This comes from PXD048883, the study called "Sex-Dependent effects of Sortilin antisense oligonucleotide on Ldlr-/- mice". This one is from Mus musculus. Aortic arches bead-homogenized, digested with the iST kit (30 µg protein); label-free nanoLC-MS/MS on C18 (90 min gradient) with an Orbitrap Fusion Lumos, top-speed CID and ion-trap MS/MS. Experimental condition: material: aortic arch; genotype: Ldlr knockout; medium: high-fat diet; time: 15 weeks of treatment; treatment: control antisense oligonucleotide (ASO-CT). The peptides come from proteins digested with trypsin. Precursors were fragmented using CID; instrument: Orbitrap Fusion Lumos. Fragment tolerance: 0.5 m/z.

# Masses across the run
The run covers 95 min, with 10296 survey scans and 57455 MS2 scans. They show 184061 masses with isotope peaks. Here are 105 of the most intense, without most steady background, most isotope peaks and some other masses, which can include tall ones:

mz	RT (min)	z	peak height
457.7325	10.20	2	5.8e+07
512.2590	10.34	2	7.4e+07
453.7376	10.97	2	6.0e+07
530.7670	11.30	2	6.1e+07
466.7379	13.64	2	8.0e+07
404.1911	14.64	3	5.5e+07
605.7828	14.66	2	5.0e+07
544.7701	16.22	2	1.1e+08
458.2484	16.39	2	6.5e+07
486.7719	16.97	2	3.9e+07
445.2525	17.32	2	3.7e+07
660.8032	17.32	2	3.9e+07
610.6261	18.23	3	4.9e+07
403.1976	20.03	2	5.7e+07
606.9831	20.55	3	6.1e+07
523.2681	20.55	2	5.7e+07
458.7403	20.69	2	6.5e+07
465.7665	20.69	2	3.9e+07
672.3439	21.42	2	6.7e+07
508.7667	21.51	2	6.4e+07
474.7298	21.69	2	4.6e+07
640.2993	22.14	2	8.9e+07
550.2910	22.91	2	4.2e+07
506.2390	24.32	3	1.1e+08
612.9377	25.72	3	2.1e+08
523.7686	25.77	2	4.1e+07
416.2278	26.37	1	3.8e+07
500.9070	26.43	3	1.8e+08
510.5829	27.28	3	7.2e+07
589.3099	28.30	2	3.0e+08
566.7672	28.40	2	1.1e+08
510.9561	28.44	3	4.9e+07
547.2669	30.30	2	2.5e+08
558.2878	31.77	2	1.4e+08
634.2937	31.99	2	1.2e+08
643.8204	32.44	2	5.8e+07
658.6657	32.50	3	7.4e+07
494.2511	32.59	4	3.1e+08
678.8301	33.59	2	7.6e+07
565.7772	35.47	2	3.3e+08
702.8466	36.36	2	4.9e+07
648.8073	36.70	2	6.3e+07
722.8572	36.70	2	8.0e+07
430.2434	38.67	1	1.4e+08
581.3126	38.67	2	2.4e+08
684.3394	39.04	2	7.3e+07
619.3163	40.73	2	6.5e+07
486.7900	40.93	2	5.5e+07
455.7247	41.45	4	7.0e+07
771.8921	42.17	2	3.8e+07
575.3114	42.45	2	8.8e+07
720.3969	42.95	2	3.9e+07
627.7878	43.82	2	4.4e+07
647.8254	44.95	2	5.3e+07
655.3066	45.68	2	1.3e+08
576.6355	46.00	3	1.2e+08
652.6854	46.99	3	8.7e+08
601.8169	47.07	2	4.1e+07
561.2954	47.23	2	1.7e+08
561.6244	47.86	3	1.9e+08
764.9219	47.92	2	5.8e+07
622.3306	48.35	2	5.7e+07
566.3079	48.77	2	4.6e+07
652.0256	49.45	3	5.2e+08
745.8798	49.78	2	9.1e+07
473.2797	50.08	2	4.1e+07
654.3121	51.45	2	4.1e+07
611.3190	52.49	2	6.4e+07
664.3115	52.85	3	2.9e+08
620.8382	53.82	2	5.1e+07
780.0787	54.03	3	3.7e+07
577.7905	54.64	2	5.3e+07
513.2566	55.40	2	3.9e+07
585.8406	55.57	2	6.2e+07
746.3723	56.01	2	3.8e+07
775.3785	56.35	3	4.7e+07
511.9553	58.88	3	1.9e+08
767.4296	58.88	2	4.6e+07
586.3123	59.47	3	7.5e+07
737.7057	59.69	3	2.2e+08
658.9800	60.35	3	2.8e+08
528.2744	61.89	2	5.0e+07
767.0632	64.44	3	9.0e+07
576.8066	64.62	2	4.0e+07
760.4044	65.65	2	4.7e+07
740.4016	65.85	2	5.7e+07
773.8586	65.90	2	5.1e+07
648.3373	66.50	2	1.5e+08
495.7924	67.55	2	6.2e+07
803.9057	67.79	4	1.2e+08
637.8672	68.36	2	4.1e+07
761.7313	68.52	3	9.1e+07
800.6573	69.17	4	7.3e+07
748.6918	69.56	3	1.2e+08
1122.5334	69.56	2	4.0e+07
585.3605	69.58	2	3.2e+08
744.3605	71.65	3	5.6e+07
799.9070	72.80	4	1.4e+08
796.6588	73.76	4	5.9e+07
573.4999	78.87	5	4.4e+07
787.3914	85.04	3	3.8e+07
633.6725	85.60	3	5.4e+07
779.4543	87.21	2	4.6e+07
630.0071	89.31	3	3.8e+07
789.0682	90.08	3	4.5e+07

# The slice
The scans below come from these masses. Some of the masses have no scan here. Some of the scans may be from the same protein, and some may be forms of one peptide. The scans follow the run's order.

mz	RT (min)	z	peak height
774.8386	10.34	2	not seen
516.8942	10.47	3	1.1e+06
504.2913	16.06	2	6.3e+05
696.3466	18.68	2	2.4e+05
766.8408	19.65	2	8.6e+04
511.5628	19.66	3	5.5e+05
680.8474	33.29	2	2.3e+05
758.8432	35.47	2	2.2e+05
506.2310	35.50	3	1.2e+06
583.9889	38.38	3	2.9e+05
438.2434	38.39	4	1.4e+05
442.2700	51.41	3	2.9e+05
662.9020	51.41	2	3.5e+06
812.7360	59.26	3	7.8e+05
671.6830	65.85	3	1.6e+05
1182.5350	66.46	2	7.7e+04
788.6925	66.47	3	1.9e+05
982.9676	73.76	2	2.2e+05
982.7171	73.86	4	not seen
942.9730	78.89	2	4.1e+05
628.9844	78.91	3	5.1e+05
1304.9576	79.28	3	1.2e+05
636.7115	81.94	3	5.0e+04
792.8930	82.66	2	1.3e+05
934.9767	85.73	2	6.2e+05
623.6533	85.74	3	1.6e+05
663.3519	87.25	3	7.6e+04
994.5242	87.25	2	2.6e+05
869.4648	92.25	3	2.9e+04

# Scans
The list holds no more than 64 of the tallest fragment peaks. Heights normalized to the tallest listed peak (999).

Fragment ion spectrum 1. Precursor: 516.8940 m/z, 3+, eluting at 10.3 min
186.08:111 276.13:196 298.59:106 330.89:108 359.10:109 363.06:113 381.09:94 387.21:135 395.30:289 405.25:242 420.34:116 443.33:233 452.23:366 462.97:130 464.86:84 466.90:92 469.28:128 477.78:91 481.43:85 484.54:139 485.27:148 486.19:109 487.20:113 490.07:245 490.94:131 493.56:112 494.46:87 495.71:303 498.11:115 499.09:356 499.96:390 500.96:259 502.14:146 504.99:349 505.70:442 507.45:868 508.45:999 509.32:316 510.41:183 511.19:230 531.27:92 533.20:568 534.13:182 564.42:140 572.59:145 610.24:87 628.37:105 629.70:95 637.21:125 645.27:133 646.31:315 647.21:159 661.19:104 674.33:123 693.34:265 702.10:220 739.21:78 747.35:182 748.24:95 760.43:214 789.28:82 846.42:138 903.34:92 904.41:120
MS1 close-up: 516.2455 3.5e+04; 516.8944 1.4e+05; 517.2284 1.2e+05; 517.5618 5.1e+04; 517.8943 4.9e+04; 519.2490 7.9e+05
Fragment annotation:
- 276.13: y2 +EK
- 405.25: y3 +E
- 533.20: y4 +Q
- 646.31: y5 +L
- 760.43: y6 +N
- 789.28: b6
- 395.30: b6++
- 903.34: b7 +N
- 452.23: b7++
- 508.45: b8++ +L
- 637.21: b10++ +QE
- 387.21: y3-H2O
- 443.33: b7-H2O++
- 628.37: b10-H2O++ or y5-H2O
- 511.19: precursor-H2O+++
- 534.13: y4 isotope
- 647.21: y5 isotope
Best hit: LHM(+15.99)DM(+15.99)ENLQEEK
Assignment confidence: very high, 99%

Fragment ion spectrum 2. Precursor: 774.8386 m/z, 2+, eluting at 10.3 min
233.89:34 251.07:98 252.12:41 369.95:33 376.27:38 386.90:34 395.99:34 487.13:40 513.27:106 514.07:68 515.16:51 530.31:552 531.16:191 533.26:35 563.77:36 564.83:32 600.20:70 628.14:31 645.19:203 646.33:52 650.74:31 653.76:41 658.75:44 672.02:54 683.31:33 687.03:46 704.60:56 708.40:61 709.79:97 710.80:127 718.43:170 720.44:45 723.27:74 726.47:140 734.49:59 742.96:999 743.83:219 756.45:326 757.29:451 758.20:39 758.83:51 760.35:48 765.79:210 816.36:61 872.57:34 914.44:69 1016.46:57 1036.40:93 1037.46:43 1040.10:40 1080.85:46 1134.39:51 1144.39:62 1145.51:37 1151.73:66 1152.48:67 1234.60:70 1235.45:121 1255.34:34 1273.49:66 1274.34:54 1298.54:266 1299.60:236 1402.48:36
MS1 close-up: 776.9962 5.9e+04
Fragment annotation:
- 533.26: y4
- 760.35: y6 +NL
- 1036.40: y8 +M(+15.99)E
- 1298.54: y10 +M(+15.99)D
- 718.43: y11++ +H
- 251.07: b2 +LH
- 513.27: b4 +M(+15.99)D
- 1016.46: b8
- 1144.39: b9 +Q
- 1273.49: b10 +E
- 1402.48: b11 +E
- 1134.39: y9-NH3
- 765.79: precursor-H2O++
- 1037.46: y8 isotope
- 1145.51: b9 isotope
- 1274.34: b10 isotope
- 1299.60: y10 isotope
Best hit: LHM(+15.99)DM(+15.99)ENLQEEK
Assignment confidence: very high, 99%

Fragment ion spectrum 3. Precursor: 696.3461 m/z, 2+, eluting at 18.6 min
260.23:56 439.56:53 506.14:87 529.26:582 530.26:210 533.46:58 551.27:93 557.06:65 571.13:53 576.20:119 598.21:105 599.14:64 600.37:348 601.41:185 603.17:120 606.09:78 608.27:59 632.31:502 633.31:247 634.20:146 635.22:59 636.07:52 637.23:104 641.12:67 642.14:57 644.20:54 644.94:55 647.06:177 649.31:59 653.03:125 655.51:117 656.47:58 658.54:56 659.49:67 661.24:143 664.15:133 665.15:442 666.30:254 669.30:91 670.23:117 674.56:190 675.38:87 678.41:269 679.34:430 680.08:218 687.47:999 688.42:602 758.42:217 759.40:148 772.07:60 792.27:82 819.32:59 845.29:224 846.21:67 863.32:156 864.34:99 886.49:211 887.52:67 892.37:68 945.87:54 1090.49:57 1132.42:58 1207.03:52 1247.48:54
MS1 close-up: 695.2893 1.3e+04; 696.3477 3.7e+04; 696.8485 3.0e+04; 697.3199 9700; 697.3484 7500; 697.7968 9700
Fragment annotation:
- 260.23: y2 +LK
- 529.26: y5 +PAT
- 600.37: y6 +A
- 758.42: y8 +AS
- 886.49: y9 +Q
- 1090.49: y11 +GM(+15.99)
- 647.06: y13++ +SD
- 506.14: b5
- 634.20: b6 +Q
- 792.27: b8 +AS
- 863.32: b9 +A
- 1132.42: b12 +PAT
- 669.30: y7-H2O
- 845.29: b9-H2O
- 530.26: y5 isotope
- 635.22: b6 isotope
- 846.21: b9-H2O isotope
- 864.34: b9 isotope
- 887.52: y9 isotope
Best hit: VSDGM(+15.99)QASAPATLK
Assignment confidence: very high, 99%

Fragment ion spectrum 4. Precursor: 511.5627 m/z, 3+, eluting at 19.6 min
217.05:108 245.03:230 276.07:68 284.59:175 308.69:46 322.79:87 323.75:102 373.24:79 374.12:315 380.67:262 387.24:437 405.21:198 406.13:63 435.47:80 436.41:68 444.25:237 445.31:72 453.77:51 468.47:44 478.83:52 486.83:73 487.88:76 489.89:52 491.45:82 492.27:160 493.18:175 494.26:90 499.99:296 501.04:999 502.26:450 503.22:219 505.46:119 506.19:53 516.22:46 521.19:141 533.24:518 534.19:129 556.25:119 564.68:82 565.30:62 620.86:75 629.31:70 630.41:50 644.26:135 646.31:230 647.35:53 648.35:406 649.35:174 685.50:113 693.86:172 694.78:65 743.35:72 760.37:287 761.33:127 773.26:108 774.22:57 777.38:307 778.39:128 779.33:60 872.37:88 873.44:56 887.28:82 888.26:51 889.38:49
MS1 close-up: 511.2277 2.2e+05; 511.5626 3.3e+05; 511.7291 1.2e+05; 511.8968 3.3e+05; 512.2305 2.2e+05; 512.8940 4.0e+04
Relative to scan 1, this peptide measures about 15.99 Da lighter. Shared peaks include scan 1's y2, y3, y4, y5 and y6. Shifted by that mass, divided by the ion's charge: that scan's b6 to 773.26, b6++ to 387.24, b7 to 887.28, b7++ to 444.25.
Fragment annotation:
- 276.07: y2 +EK
- 405.21: y3 +E
- 533.24: y4 +Q
- 646.31: y5 +L
- 323.75: y5++
- 760.37: y6 +N
- 380.67: y6++
- 644.26: b5
- 322.79: b5++
- 773.26: b6 +E
- 387.24: b6++
- 887.28: b7 +N
- 444.25: b7++
- 501.04: b8++ +L
- 564.68: b9++ +Q
- 693.86: b11++ +EE
- 516.22: y4-NH3
- 743.35: y6-NH3
- 872.37: y7-NH3
- 406.13: y3 isotope
- 534.19: y4 isotope
- 647.35: y5 isotope
- 761.33: y6 isotope
- 774.22: b6 isotope
- 873.44: y7-NH3 isotope
- 888.26: b7 isotope
Best hit: LHM(+15.99)DMENLQEEK
Assignment confidence: moderate, 70%
Other contenders: LHMDM(+15.99)ENLQEEK (very low, 30%)

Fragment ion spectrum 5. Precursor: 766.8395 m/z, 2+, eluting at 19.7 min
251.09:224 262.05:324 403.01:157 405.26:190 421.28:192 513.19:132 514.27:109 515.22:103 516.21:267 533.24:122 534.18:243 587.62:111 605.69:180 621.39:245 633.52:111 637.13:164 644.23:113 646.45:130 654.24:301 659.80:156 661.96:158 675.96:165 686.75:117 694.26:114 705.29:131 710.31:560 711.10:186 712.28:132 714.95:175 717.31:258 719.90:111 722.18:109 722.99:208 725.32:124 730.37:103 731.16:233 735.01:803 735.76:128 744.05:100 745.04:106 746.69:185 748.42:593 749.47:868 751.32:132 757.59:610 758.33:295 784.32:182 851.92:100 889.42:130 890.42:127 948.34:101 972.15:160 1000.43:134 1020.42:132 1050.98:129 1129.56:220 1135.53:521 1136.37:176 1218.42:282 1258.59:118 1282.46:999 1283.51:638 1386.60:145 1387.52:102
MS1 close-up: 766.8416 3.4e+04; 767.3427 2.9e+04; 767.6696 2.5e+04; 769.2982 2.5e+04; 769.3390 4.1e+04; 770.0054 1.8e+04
Against scan 1, the neutral mass is about 16.00 Da lighter. Recurring here: scan 1's y3, y4 and y5.
Fragment annotation:
- 405.26: y3 +EEK
- 533.24: y4 +Q
- 646.45: y5 +L
- 889.42: y7 +EN
- 1020.42: y8 +M
- 1135.53: y9 +D
- 1282.46: y10 +M(+15.99)
- 710.31: y11++ +H
- 251.09: b2 +LH
- 513.19: b4 +M(+15.99)D
- 644.23: b5 +M
- 1000.43: b8 +ENL
- 1386.60: b11 +QEE
- 516.21: y4-NH3
- 757.59: precursor-H2O++
- 1136.37: y9 isotope
- 1283.51: y10 isotope
- 1387.52: b11 isotope
Best hit: LHM(+15.99)DMENLQEEK
Assignment confidence: very high, 99%

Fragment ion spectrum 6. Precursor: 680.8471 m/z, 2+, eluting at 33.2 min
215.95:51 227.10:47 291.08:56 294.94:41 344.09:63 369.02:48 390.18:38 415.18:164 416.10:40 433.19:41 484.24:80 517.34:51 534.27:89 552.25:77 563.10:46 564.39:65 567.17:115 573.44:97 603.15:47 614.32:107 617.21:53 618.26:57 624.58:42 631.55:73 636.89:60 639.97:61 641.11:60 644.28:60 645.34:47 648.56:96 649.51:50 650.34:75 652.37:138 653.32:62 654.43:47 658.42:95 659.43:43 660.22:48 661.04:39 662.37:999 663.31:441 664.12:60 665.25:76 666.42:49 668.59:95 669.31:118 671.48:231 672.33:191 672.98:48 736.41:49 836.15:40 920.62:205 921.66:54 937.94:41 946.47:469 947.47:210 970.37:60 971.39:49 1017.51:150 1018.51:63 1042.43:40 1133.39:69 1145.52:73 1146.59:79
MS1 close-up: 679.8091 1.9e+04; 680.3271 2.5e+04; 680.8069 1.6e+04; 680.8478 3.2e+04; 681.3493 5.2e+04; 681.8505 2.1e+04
Fragment annotation:
- 390.18: y4
- 665.25: y6 +FQ
- 736.41: y7 +A
- 946.47: y9 +PL
- 1017.51: y10 +A
- 1145.52: y11 +Q
- 573.44: y11++
- 215.95: b2 +SQ
- 344.09: b3 +Q
- 415.18: b4 +A
- 1042.43: b10
- 484.24: a5
- 416.10: b4 isotope
- 947.47: y9 isotope
- 1018.51: y10 isotope
Best hit: SQQAPLAFQAGDK
Assignment confidence: very high, 99%

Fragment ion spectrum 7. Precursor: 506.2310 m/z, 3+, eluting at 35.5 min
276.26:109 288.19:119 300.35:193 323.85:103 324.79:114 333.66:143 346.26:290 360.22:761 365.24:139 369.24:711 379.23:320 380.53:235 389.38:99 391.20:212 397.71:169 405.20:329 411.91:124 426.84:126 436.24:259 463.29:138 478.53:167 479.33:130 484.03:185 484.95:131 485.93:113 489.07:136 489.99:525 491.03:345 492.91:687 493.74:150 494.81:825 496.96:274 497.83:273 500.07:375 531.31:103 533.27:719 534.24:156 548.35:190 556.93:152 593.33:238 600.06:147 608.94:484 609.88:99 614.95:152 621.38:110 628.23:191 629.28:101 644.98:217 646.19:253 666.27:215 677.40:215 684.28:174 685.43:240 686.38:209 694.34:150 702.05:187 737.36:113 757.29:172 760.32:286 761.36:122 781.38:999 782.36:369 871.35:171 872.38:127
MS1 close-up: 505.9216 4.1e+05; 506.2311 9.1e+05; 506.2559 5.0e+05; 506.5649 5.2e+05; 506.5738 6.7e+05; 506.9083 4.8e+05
Relative to scan 5, this peptide measures about 15.99 Da lighter. Shared peaks include scan 5's y3, y4 and y5. Shifted by that mass: scan 5's b5 to 628.23.
Fragment annotation:
- 276.26: y2 +EK
- 405.20: y3 +E
- 533.27: y4 +Q
- 646.19: y5 +L
- 760.32: y6 +N
- 628.23: b5
- 757.29: b6 +E
- 379.23: b6++
- 871.35: b7 +N
- 492.91: b8++ +L
- 556.93: b9++ +Q
- 621.38: b10++ +E
- 436.24: b7++ or y7-H2O++
- 534.24: y4 isotope
- 629.28: b5 isotope
- 761.36: y6 isotope
Best hit: LHMDMENLQEEK
Assignment confidence: very high, 99%

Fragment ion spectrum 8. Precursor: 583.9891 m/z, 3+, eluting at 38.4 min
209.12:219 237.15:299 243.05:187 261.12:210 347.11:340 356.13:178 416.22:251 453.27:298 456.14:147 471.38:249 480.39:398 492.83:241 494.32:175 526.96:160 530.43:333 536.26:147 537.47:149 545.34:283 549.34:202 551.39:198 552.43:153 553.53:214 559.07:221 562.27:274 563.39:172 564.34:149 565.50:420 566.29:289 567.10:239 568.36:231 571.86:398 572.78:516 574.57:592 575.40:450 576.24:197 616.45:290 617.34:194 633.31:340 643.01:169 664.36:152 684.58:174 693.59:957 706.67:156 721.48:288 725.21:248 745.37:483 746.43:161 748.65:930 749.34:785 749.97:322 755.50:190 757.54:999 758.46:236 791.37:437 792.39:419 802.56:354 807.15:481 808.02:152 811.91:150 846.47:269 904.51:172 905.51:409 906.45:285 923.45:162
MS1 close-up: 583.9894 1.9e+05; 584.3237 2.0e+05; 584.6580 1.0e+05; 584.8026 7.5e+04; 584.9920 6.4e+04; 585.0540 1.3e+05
Fragment annotation:
- 416.22: y3 +LRK
- 545.34: y4 +E
- 616.45: y5 +A
- 745.37: y6 +E
- 846.47: y7 +T
- 480.39: y8++ +L
- 693.59: y12++
- 757.54: y13++ +Q
- 807.15: y14++ +V
- 237.15: b2 +HV
- 791.37: b7
- 904.51: b8 +L
- 802.56: b14++
- 746.43: y6 isotope
Best hit: HVQPTLDLTEAELRK
Assignment confidence: very high, 99%

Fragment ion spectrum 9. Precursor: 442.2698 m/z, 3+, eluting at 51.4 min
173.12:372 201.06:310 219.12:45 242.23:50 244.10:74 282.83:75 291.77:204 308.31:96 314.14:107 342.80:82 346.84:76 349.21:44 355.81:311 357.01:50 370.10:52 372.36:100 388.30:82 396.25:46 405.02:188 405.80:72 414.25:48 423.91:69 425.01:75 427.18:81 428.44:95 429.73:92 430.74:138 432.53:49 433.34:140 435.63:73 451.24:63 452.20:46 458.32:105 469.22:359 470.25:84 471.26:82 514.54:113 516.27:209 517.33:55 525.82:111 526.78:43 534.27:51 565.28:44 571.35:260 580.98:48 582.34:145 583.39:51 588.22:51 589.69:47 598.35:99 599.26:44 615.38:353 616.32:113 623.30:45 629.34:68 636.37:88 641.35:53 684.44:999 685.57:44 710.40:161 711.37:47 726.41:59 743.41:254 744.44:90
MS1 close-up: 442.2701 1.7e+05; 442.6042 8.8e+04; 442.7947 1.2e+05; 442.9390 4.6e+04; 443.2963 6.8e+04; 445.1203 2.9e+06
Fragment annotation:
- 388.30: y3 +LQK
- 516.27: y4 +Q
- 615.38: y5 +V
- 308.31: y5++
- 743.41: y6 +Q
- 372.36: y6++
- 242.23: b2 +QI
- 370.10: b3 +Q
- 582.34: b5 +VL
- 291.77: b5++
- 710.40: b6 +Q
- 355.81: b6++
- 525.82: b9++ +VQL
- 726.41: y6-NH3
- 451.24: b4-H2O
- 469.22: b4 or b8++
- 517.33: y4 isotope
- 583.39: b5 isotope
- 616.32: y5 isotope
- 711.37: b6 isotope
- 744.44: y6 isotope
Best hit: QIQVLQVQLQK
Assignment confidence: very high, 99%

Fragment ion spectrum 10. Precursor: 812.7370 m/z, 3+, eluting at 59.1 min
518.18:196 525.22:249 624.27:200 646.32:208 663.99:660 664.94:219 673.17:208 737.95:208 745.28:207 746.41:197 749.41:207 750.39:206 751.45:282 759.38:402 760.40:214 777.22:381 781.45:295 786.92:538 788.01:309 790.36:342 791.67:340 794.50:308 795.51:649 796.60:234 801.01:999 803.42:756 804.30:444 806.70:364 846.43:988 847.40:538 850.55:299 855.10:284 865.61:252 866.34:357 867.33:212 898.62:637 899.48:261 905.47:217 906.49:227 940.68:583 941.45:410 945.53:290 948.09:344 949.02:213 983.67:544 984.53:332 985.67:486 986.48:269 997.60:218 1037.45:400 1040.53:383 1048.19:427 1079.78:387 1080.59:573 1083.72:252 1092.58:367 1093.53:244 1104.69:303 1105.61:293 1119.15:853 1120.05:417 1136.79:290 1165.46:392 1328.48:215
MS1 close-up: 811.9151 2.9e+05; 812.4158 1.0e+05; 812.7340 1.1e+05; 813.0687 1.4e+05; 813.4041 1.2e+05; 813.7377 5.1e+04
Fragment annotation:
- 518.18: y4
- 646.32: y5 +Q
- 759.38: y6 +L
- 846.43: y7 +S
- 945.53: y8 +V
- 1092.58: y9 +F
- 790.36: y13++
- 855.10: y14++ +E
- 898.62: y15++ +S
- 948.09: y16++ +V
- 983.67: y17++ +A
- 1048.19: y18++ +E
- 1083.72: y19++ +A
- 1119.15: y20++ +A
- 673.17: b13++
- 781.45: y13-H2O++
- 525.22: b6-NH3
- 624.27: b7-NH3
- 806.70: precursor-H2O+++
- 760.40: y6 isotope
- 847.40: y7 isotope
- 1093.53: y9 isotope
Best hit: QAAAEAVSERDTDFVSLQEELK
Assignment confidence: very high, 99%

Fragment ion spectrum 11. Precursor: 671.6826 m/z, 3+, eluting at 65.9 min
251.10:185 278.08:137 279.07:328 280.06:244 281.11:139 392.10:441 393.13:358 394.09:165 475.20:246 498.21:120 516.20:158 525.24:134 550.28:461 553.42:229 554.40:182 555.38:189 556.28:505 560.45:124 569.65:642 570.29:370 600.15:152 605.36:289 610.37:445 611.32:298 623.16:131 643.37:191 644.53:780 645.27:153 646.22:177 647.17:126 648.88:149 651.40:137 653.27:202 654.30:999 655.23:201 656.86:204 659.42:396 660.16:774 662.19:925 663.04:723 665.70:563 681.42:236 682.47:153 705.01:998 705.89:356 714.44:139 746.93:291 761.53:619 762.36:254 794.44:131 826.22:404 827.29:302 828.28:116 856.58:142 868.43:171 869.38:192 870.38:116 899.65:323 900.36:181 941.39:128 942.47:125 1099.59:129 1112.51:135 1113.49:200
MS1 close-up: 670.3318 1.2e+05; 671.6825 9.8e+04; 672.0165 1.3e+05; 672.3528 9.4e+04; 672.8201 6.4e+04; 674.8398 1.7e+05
Fragment annotation:
- 553.42: y9++
- 654.30: y11++ +SD
- 705.01: y12++ +T
- 761.53: y13++ +L
- 826.22: y14++ +E
- 899.65: y15++ +F
- 600.15: y15+++
- 605.36: b5
- 475.20: b4-NH3
- 665.70: precursor-H2O+++
Best hit: QSFELTSDLSILQM(+15.99)TRK
Assignment confidence: high, 90%

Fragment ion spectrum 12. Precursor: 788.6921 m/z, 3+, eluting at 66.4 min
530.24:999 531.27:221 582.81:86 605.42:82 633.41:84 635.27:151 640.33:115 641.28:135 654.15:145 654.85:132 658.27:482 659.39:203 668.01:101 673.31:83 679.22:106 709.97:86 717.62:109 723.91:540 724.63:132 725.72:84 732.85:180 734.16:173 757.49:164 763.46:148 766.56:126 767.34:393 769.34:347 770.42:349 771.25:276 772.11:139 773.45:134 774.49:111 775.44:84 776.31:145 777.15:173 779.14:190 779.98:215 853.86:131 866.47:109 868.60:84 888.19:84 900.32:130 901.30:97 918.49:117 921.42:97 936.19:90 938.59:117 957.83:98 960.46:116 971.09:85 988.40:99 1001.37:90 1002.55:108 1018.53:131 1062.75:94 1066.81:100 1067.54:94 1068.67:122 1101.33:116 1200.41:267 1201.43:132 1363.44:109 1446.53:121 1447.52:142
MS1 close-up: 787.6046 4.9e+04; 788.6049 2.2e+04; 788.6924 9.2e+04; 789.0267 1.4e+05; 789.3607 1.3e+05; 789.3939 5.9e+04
Fragment annotation:
- 530.24: y5
- 658.27: y6 +Q
- 900.32: y8 +IE
- 1001.37: y9 +T
- 888.19: y16++
- 988.40: b10
- 1101.33: b11 +L
- 1200.41: b12 +V
- 1363.44: b13 +Y
- 732.85: b14++ +T
- 853.86: b16++ +IE
- 641.28: y6-NH3
- 769.34: y7-H2O
- 723.91: b14-H2O++
- 531.27: y5 isotope
- 659.39: y6 isotope
- 1201.43: b12 isotope
Best hit: GTDNDSGPEDLVYTIEQPSNGR
Assignment confidence: high, 90%

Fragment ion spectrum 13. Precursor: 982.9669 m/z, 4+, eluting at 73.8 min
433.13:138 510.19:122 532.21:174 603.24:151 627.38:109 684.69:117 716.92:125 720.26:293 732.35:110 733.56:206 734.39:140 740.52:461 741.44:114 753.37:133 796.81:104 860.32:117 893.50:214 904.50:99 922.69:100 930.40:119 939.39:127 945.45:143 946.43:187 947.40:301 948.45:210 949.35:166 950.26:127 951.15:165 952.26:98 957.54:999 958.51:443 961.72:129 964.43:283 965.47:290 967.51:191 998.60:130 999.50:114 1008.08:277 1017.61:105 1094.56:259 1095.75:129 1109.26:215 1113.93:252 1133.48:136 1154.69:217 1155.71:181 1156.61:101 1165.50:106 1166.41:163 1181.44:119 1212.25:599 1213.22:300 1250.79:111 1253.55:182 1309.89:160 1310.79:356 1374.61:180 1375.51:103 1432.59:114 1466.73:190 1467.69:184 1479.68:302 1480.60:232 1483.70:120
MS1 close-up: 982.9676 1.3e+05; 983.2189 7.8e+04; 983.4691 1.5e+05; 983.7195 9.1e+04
Fragment annotation:
- 433.13: y4
- 532.21: y5 +V
- 603.24: y6 +A
- 732.35: y7 +E
- 860.32: y8 +Q
- 947.40: y9 +S
- 1094.56: y10 +F
- 1181.44: y11 +S
- 753.37: y14++ +PVQ
- 1008.08: y19++
- 961.72: y28+++
- 957.54: b19++
- 1212.25: b24++
- 1374.61: b27++ +PVQ
- 930.40: y9-NH3
- 1479.68: b15-H2O
- 1154.69: b23++ or y33+++
- 948.45: y9 isotope
- 1095.75: y10 isotope
- 1480.60: b15-H2O isotope
Best hit: SPPNAGYLVM(+15.99)VSHGASAEEPPSLDPVQSFSQEAVNSGR as its M+1 isotope
Assignment confidence: low, 45%
Other contenders: SPPN(+0.98)AGYLVM(+15.99)VSHGASAEEPPSLDPVQSFSQEAVNSGR (very low, 30%)

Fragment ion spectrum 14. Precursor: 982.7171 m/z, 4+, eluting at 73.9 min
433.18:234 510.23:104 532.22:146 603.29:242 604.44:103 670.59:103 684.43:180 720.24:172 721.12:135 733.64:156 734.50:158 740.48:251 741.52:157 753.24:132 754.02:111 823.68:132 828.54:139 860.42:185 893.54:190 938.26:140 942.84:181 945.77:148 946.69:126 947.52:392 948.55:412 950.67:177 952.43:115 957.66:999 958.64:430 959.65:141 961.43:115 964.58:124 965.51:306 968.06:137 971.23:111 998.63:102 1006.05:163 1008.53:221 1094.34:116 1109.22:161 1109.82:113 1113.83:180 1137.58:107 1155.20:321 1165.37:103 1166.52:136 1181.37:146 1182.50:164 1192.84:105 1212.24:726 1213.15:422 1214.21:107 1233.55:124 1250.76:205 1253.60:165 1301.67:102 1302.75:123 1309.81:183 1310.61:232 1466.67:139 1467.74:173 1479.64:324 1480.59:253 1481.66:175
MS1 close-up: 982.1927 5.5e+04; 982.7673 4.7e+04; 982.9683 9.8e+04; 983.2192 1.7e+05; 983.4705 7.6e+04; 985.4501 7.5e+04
Fragment annotation:
- 433.18: y4
- 532.22: y5 +V
- 603.29: y6 +A
- 860.42: y8 +QE
- 947.52: y9 +S
- 828.54: b17++
- 957.66: b19++ +EE
- 1006.05: b20++ +P
- 1212.24: b24++
- 1310.61: b26++ +PV
- 1479.64: b15-H2O
- 948.55: b19-H2O++
- 604.44: y6 isotope
- 1480.59: b15-H2O isotope
Best hit: SPPNAGYLVM(+15.99)VSHGASAEEPPSLDPVQSFSQEAVNSGR
Assignment confidence: high, 90%

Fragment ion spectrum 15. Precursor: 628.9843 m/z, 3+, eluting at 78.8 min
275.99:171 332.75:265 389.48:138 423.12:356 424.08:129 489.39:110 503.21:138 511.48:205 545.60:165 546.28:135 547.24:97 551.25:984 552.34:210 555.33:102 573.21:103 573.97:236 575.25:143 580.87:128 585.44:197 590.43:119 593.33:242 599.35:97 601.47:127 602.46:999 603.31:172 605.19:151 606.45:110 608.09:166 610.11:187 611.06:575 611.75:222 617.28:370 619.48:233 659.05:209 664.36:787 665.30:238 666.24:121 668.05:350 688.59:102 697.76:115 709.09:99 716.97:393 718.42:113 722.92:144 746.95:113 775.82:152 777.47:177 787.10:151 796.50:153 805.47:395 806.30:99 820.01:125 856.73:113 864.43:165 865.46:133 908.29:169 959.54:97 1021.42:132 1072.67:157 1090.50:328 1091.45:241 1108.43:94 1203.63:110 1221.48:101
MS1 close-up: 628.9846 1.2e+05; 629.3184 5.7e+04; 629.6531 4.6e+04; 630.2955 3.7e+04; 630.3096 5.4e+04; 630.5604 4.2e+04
Relative to scan 11, this peptide measures about 128.09 Da lighter. The peaks in common include scan 11's b5. Shifted by that mass, divided by the ion's charge: scan 11's y9++ to 489.39 (y8++ here), y11++ to 590.43 (y10++ here), y13++ to 697.76 (y12++ here).
Fragment annotation:
- 423.12: y3 +M(+15.99)TR
- 551.25: y4 +Q
- 664.36: y5 +L
- 332.75: y5++
- 777.47: y6 +I
- 864.43: y7 +S
- 489.39: y8++ +L
- 590.43: y10++ +SD
- 697.76: y12++ +LT
- 605.19: b5
- 908.29: b8 +TSD
- 1021.42: b9 +L
- 511.48: b9++
- 1108.43: b10 +S
- 1221.48: b11 +I
- 611.06: b11++
- 668.05: b12++ +L
- 805.47: b14++ +QM(+15.99)
- 1090.50: b10-H2O
- 602.46: b11-H2O++
- 659.05: b12-H2O++
- 796.50: b14-H2O++
- 275.99: y2 or y4++
- 424.08: y3 isotope
- 552.34: y4 isotope
- 665.30: y5 isotope
- 1091.45: b10-H2O isotope
Best hit: QSFELTSDLSILQM(+15.99)TR
Assignment confidence: very high, 99%

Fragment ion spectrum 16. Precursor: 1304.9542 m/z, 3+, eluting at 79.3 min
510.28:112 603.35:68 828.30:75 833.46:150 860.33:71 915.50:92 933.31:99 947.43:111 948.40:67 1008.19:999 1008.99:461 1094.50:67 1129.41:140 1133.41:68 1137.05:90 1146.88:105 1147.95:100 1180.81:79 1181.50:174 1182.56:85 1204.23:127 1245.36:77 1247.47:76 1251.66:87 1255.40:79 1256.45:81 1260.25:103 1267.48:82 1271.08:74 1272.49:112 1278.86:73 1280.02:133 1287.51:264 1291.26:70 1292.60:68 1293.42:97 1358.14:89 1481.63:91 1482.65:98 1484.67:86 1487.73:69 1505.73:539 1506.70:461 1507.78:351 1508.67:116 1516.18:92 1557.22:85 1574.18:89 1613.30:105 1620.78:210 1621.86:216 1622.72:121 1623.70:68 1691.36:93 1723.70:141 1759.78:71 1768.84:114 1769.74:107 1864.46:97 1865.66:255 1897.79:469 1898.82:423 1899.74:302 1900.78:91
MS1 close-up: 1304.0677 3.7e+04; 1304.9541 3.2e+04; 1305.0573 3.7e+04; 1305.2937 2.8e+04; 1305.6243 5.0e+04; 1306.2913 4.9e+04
Fragment annotation:
- 603.35: y6
- 860.33: y8 +QE
- 947.43: y9 +S
- 1094.50: y10 +F
- 1181.50: y11 +S
- 1505.73: y14 +PVQ
- 1620.78: y15 +D
- 1008.19: y19++
- 1137.05: y21++ +EE
- 1251.66: y24++ +ASA
- 1280.02: y25++ +G
- 1557.22: y30++
- 1613.30: y31++ +L
- 1723.70: y33++ +GY
- 1864.46: y36++ +PNA
- 1129.41: b11
- 1481.63: b15
- 1768.84: b18 +SAE
- 1897.79: b19 +E
- 1146.88: b23++
- 1204.23: b24++ +D
- 1292.60: y12-NH3
- 1487.73: y14-H2O
- 1271.08: y25-H2O++
- 948.40: y9 isotope
- 1182.56: y11 isotope
- 1506.70: y14 isotope
- 1621.86: y15 isotope
- 1769.74: b18 isotope
- 1898.82: b19 isotope
Best hit: SPPNAGYLVMVSHGASAEEPPSLDPVQSFSQEAVNSGR as its M+1 isotope
Assignment confidence: very low, 30%
Other contenders: SPPNAGYLVMVSHGASAEEPPSLDPVQ(+0.98)SFSQEAVNSGR (very low, 10%); SPPN(+0.98)AGYLVMVSHGASAEEPPSLDPVQSFSQEAVNSGR (very low, 5%)

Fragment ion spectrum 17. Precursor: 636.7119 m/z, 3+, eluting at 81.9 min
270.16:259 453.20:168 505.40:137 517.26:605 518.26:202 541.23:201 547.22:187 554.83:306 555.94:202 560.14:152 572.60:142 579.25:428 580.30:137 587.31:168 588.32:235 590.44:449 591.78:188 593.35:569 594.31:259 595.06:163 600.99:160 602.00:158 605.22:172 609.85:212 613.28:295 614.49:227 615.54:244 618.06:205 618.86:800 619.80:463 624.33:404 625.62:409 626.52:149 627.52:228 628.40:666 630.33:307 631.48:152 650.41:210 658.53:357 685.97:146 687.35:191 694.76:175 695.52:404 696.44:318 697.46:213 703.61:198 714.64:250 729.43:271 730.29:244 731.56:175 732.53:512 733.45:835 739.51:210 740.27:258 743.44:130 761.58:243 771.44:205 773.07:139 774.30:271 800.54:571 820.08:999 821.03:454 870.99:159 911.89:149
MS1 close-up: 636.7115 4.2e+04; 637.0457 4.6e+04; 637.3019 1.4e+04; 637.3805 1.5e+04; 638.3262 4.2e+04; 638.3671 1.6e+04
Fragment annotation:
- 517.26: y4
- 630.33: y5 +L
- 729.43: y6 +V
- 800.54: y7 +A
- 658.53: y13++
- 771.44: y15++ +LL
- 820.08: y16++ +P
- 270.16: b3 +VAV
- 593.35: b6 +PLL
- 554.83: b12++
- 590.44: b13++ +A
- 505.40: b11++ or y9-H2O++
- 518.26: y4 isotope
- 594.31: b6 isotope
- 631.48: y5 isotope
Best hit: VAVPLLSSGGQVAVLELQK
Assignment confidence: very high, 99%

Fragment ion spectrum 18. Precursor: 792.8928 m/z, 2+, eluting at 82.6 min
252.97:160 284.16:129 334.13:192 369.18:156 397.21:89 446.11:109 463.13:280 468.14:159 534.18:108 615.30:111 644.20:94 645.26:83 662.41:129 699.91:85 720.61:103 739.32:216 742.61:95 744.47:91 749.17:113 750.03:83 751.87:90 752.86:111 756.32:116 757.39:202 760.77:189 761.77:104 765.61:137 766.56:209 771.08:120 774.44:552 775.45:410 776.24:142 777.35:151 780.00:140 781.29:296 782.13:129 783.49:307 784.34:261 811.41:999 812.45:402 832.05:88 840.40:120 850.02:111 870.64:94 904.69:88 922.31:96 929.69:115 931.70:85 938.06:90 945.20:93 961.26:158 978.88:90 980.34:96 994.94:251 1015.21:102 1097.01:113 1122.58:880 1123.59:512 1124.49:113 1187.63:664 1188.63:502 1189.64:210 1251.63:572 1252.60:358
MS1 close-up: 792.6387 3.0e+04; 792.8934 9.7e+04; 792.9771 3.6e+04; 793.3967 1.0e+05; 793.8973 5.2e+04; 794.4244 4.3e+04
Fragment annotation:
- 468.14: y4
- 615.30: y5 +F
- 811.41: y7 +PV
- 1122.58: y10 +PTI
- 1251.63: y11 +E
- 699.91: y12++ +M(+15.99)
- 334.13: b2 +WM(+15.99)
- 463.13: b3 +E
- 774.44: b6 +PTI
- 756.32: b6-H2O
- 783.49: precursor-H2O++
- 812.45: y7 isotope
- 1123.59: y10 isotope
- 1252.60: y11 isotope
Best hit: WM(+15.99)EPTIPVFSFSK
Assignment confidence: very high, 99%

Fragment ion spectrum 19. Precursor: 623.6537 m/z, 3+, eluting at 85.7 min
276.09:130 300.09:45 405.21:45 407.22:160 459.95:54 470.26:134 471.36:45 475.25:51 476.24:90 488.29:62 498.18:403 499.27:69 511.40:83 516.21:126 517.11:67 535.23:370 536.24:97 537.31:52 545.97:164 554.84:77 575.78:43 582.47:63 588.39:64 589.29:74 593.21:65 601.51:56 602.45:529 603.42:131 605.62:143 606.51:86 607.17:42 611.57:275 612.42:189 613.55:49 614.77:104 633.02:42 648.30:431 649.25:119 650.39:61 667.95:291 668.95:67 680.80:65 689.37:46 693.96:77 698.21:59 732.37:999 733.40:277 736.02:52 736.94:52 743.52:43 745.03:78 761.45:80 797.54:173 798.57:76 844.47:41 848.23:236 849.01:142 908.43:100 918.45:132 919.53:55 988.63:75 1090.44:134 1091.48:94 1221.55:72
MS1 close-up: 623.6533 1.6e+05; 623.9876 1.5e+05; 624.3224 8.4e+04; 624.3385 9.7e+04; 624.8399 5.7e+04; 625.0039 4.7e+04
Compared with scan 15, the neutral mass is about 15.99 Da lighter. Recurring here: that scan's b8, b9++, b11 and b12++. Shifted by that mass, divided by the ion's charge: that scan's b14++ to 797.54, y3 to 407.22, y4 to 535.23, y5 to 648.30, y6 to 761.45.
Fragment annotation:
- 276.09: y2 +TR
- 407.22: y3 +M
- 535.23: y4 +Q
- 648.30: y5 +L
- 761.45: y6 +I
- 582.47: y10++
- 633.02: y11++ +T
- 908.43: b8
- 511.40: b9++ +L
- 554.84: b10++ +S
- 1221.55: b11 +I
- 611.57: b11++
- 667.95: b12++ +L
- 732.37: b13++ +Q
- 797.54: b14++ +M
- 848.23: b15++ +T
- 475.25: b4-NH3
- 1090.44: b10-H2O
- 545.97: b10-H2O++
- 602.45: b11-H2O++
- 536.24: y4 isotope
- 649.25: y5 isotope
- 1091.48: b10-H2O isotope
Best hit: QSFELTSDLSILQMTR
Assignment confidence: very high, 99%

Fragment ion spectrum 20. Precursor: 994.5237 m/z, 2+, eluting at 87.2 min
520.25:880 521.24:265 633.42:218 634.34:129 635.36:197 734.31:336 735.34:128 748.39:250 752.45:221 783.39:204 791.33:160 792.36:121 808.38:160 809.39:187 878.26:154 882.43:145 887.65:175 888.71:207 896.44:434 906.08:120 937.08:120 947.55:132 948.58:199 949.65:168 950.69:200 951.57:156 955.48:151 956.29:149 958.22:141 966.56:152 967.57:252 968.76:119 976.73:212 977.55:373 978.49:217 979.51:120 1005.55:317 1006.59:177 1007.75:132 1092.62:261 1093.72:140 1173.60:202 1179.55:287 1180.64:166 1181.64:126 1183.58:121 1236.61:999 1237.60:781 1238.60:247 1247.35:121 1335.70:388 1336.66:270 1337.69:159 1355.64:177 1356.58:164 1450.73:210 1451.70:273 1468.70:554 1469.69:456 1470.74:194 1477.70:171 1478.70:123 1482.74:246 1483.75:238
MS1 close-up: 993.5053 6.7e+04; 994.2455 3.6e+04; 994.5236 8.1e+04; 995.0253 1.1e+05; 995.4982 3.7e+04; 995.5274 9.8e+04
Fragment annotation:
- 520.25: y4
- 633.42: y5 +L
- 748.39: y6 +D
- 948.58: y8 +SL
- 1005.55: y9 +G
- 1092.62: y10 +S
- 1179.55: y11 +S
- 1236.61: y12 +G
- 1335.70: y13 +V
- 1482.74: y14 +F
- 752.45: b7
- 809.39: b8 +G
- 896.44: b9 +S
- 1355.64: b14
- 1468.70: b15 +L
- 635.36: b6-H2O
- 734.31: b7-H2O
- 791.33: b8-H2O
- 1450.73: b15-H2O
- 955.48: a10
- 521.24: y4 isotope
- 735.34: b7-H2O isotope
- 1006.59: y9 isotope
- 1093.72: y10 isotope
- 1180.64: y11 isotope
- 1237.60: y12 isotope
- 1336.66: y13 isotope
- 1356.58: b14 isotope
- 1469.69: b15 isotope
- 1483.75: y14 isotope
Best hit: ATYGLFVGSSGSLDLPYLK
Assignment confidence: very high, 99%

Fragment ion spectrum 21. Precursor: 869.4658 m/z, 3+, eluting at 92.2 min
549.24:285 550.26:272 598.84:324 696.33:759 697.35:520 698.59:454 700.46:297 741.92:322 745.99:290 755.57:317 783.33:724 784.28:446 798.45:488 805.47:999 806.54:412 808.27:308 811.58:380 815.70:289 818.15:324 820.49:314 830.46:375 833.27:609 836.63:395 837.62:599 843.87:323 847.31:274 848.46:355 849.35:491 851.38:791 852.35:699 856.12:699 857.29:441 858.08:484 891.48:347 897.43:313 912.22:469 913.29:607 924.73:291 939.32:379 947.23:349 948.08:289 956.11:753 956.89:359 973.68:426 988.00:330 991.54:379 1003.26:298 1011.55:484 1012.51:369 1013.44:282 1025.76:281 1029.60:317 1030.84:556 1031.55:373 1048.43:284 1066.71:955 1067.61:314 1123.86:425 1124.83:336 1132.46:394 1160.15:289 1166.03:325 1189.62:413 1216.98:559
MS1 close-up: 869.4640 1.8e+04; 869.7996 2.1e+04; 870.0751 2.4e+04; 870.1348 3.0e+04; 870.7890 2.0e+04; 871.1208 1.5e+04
Fragment annotation:
- 549.24: y4
- 696.33: y5 +F
- 783.33: y6 +S
- 1011.55: y8 +DI
- 848.46: y14++
- 741.92: b13++
- 856.12: b15++ +LD
- 956.11: b17++ +IS
- 1029.60: b18++ +F
- 1160.15: b20++ +NM(+15.99)
- 1216.98: b21++ +L
- 847.31: b15-H2O++ or b15-NH3++
- 784.28: y6 isotope
Best hit: KIENLEALTELEVLDISFNM(+15.99)LR
Assignment confidence: very high, 99%

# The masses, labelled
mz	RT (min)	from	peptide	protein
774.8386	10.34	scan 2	LHM(+15.99)DM(+15.99)ENLQEEK	Slmap
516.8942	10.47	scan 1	LHM(+15.99)DM(+15.99)ENLQEEK	Slmap
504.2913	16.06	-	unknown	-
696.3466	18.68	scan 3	VSDGM(+15.99)QASAPATLK	Cspg4
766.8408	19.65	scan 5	LHM(+15.99)DMENLQEEK	Slmap
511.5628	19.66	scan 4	LHM(+15.99)DMENLQEEK (site uncertain)	Slmap
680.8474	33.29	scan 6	SQQAPLAFQAGDK	Cspg4
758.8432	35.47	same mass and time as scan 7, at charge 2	LHMDMENLQEEK	Slmap
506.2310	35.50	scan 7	LHMDMENLQEEK	Slmap
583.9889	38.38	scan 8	HVQPTLDLTEAELRK	Cspg4
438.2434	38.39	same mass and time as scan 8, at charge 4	HVQPTLDLTEAELRK	Cspg4
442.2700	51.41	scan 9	QIQVLQVQLQK	Slmap
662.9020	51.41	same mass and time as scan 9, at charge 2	QIQVLQVQLQK	Slmap
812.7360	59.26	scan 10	QAAAEAVSERDTDFVSLQEELK	Slmap
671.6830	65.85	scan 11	QSFELTSDLSILQM(+15.99)TRK	Slmap
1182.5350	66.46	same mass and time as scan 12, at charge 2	GTDNDSGPEDLVYTIEQPSNGR	Cspg4
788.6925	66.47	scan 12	GTDNDSGPEDLVYTIEQPSNGR	Cspg4
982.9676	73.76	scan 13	SPPNAGYLVM(+15.99)VSHGASAEEPPSLDPVQSFSQEAVNSGR as its M+1 isotope (only a guess)	Cspg4, if the peptide is right
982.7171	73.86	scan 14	SPPNAGYLVM(+15.99)VSHGASAEEPPSLDPVQSFSQEAVNSGR	Cspg4
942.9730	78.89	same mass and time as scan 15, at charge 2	QSFELTSDLSILQM(+15.99)TR	Slmap
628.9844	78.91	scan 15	QSFELTSDLSILQM(+15.99)TR	Slmap
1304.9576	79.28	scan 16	SPPNAGYLVMVSHGASAEEPPSLDPVQSFSQEAVNSGR as its M+1 isotope (only a guess)	Cspg4, if the peptide is right
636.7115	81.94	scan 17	VAVPLLSSGGQVAVLELQK	Coro7
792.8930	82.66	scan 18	WM(+15.99)EPTIPVFSFSK	Poglut1
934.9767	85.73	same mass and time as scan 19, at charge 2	QSFELTSDLSILQMTR	Slmap
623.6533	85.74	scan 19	QSFELTSDLSILQMTR	Slmap
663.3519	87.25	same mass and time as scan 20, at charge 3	ATYGLFVGSSGSLDLPYLK	Cspg4
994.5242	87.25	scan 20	ATYGLFVGSSGSLDLPYLK	Cspg4
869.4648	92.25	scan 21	KIENLEALTELEVLDISFNM(+15.99)LR	Ppp1r7

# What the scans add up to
- Scans 1, 2, 4, 5, 7, 9, 10, 11, 15 and 19: 5 peptides of Sarcolemmal membrane-associated protein (Slmap, Q3URD3). These scans cover residues 561-583, 606-627 and 717-733 of its 845 residues.
- Scans 3, 6, 8, 12, 14 and 20: 6 peptides of Chondroitin sulfate proteoglycan 4 (Cspg4, Q8VHY0). These scans cover residues 143-161, 235-247, 452-466, 643-656, 1285-1322 and 1504-1525 of its 2327 residues. Scans 13 and 16 may belong here too.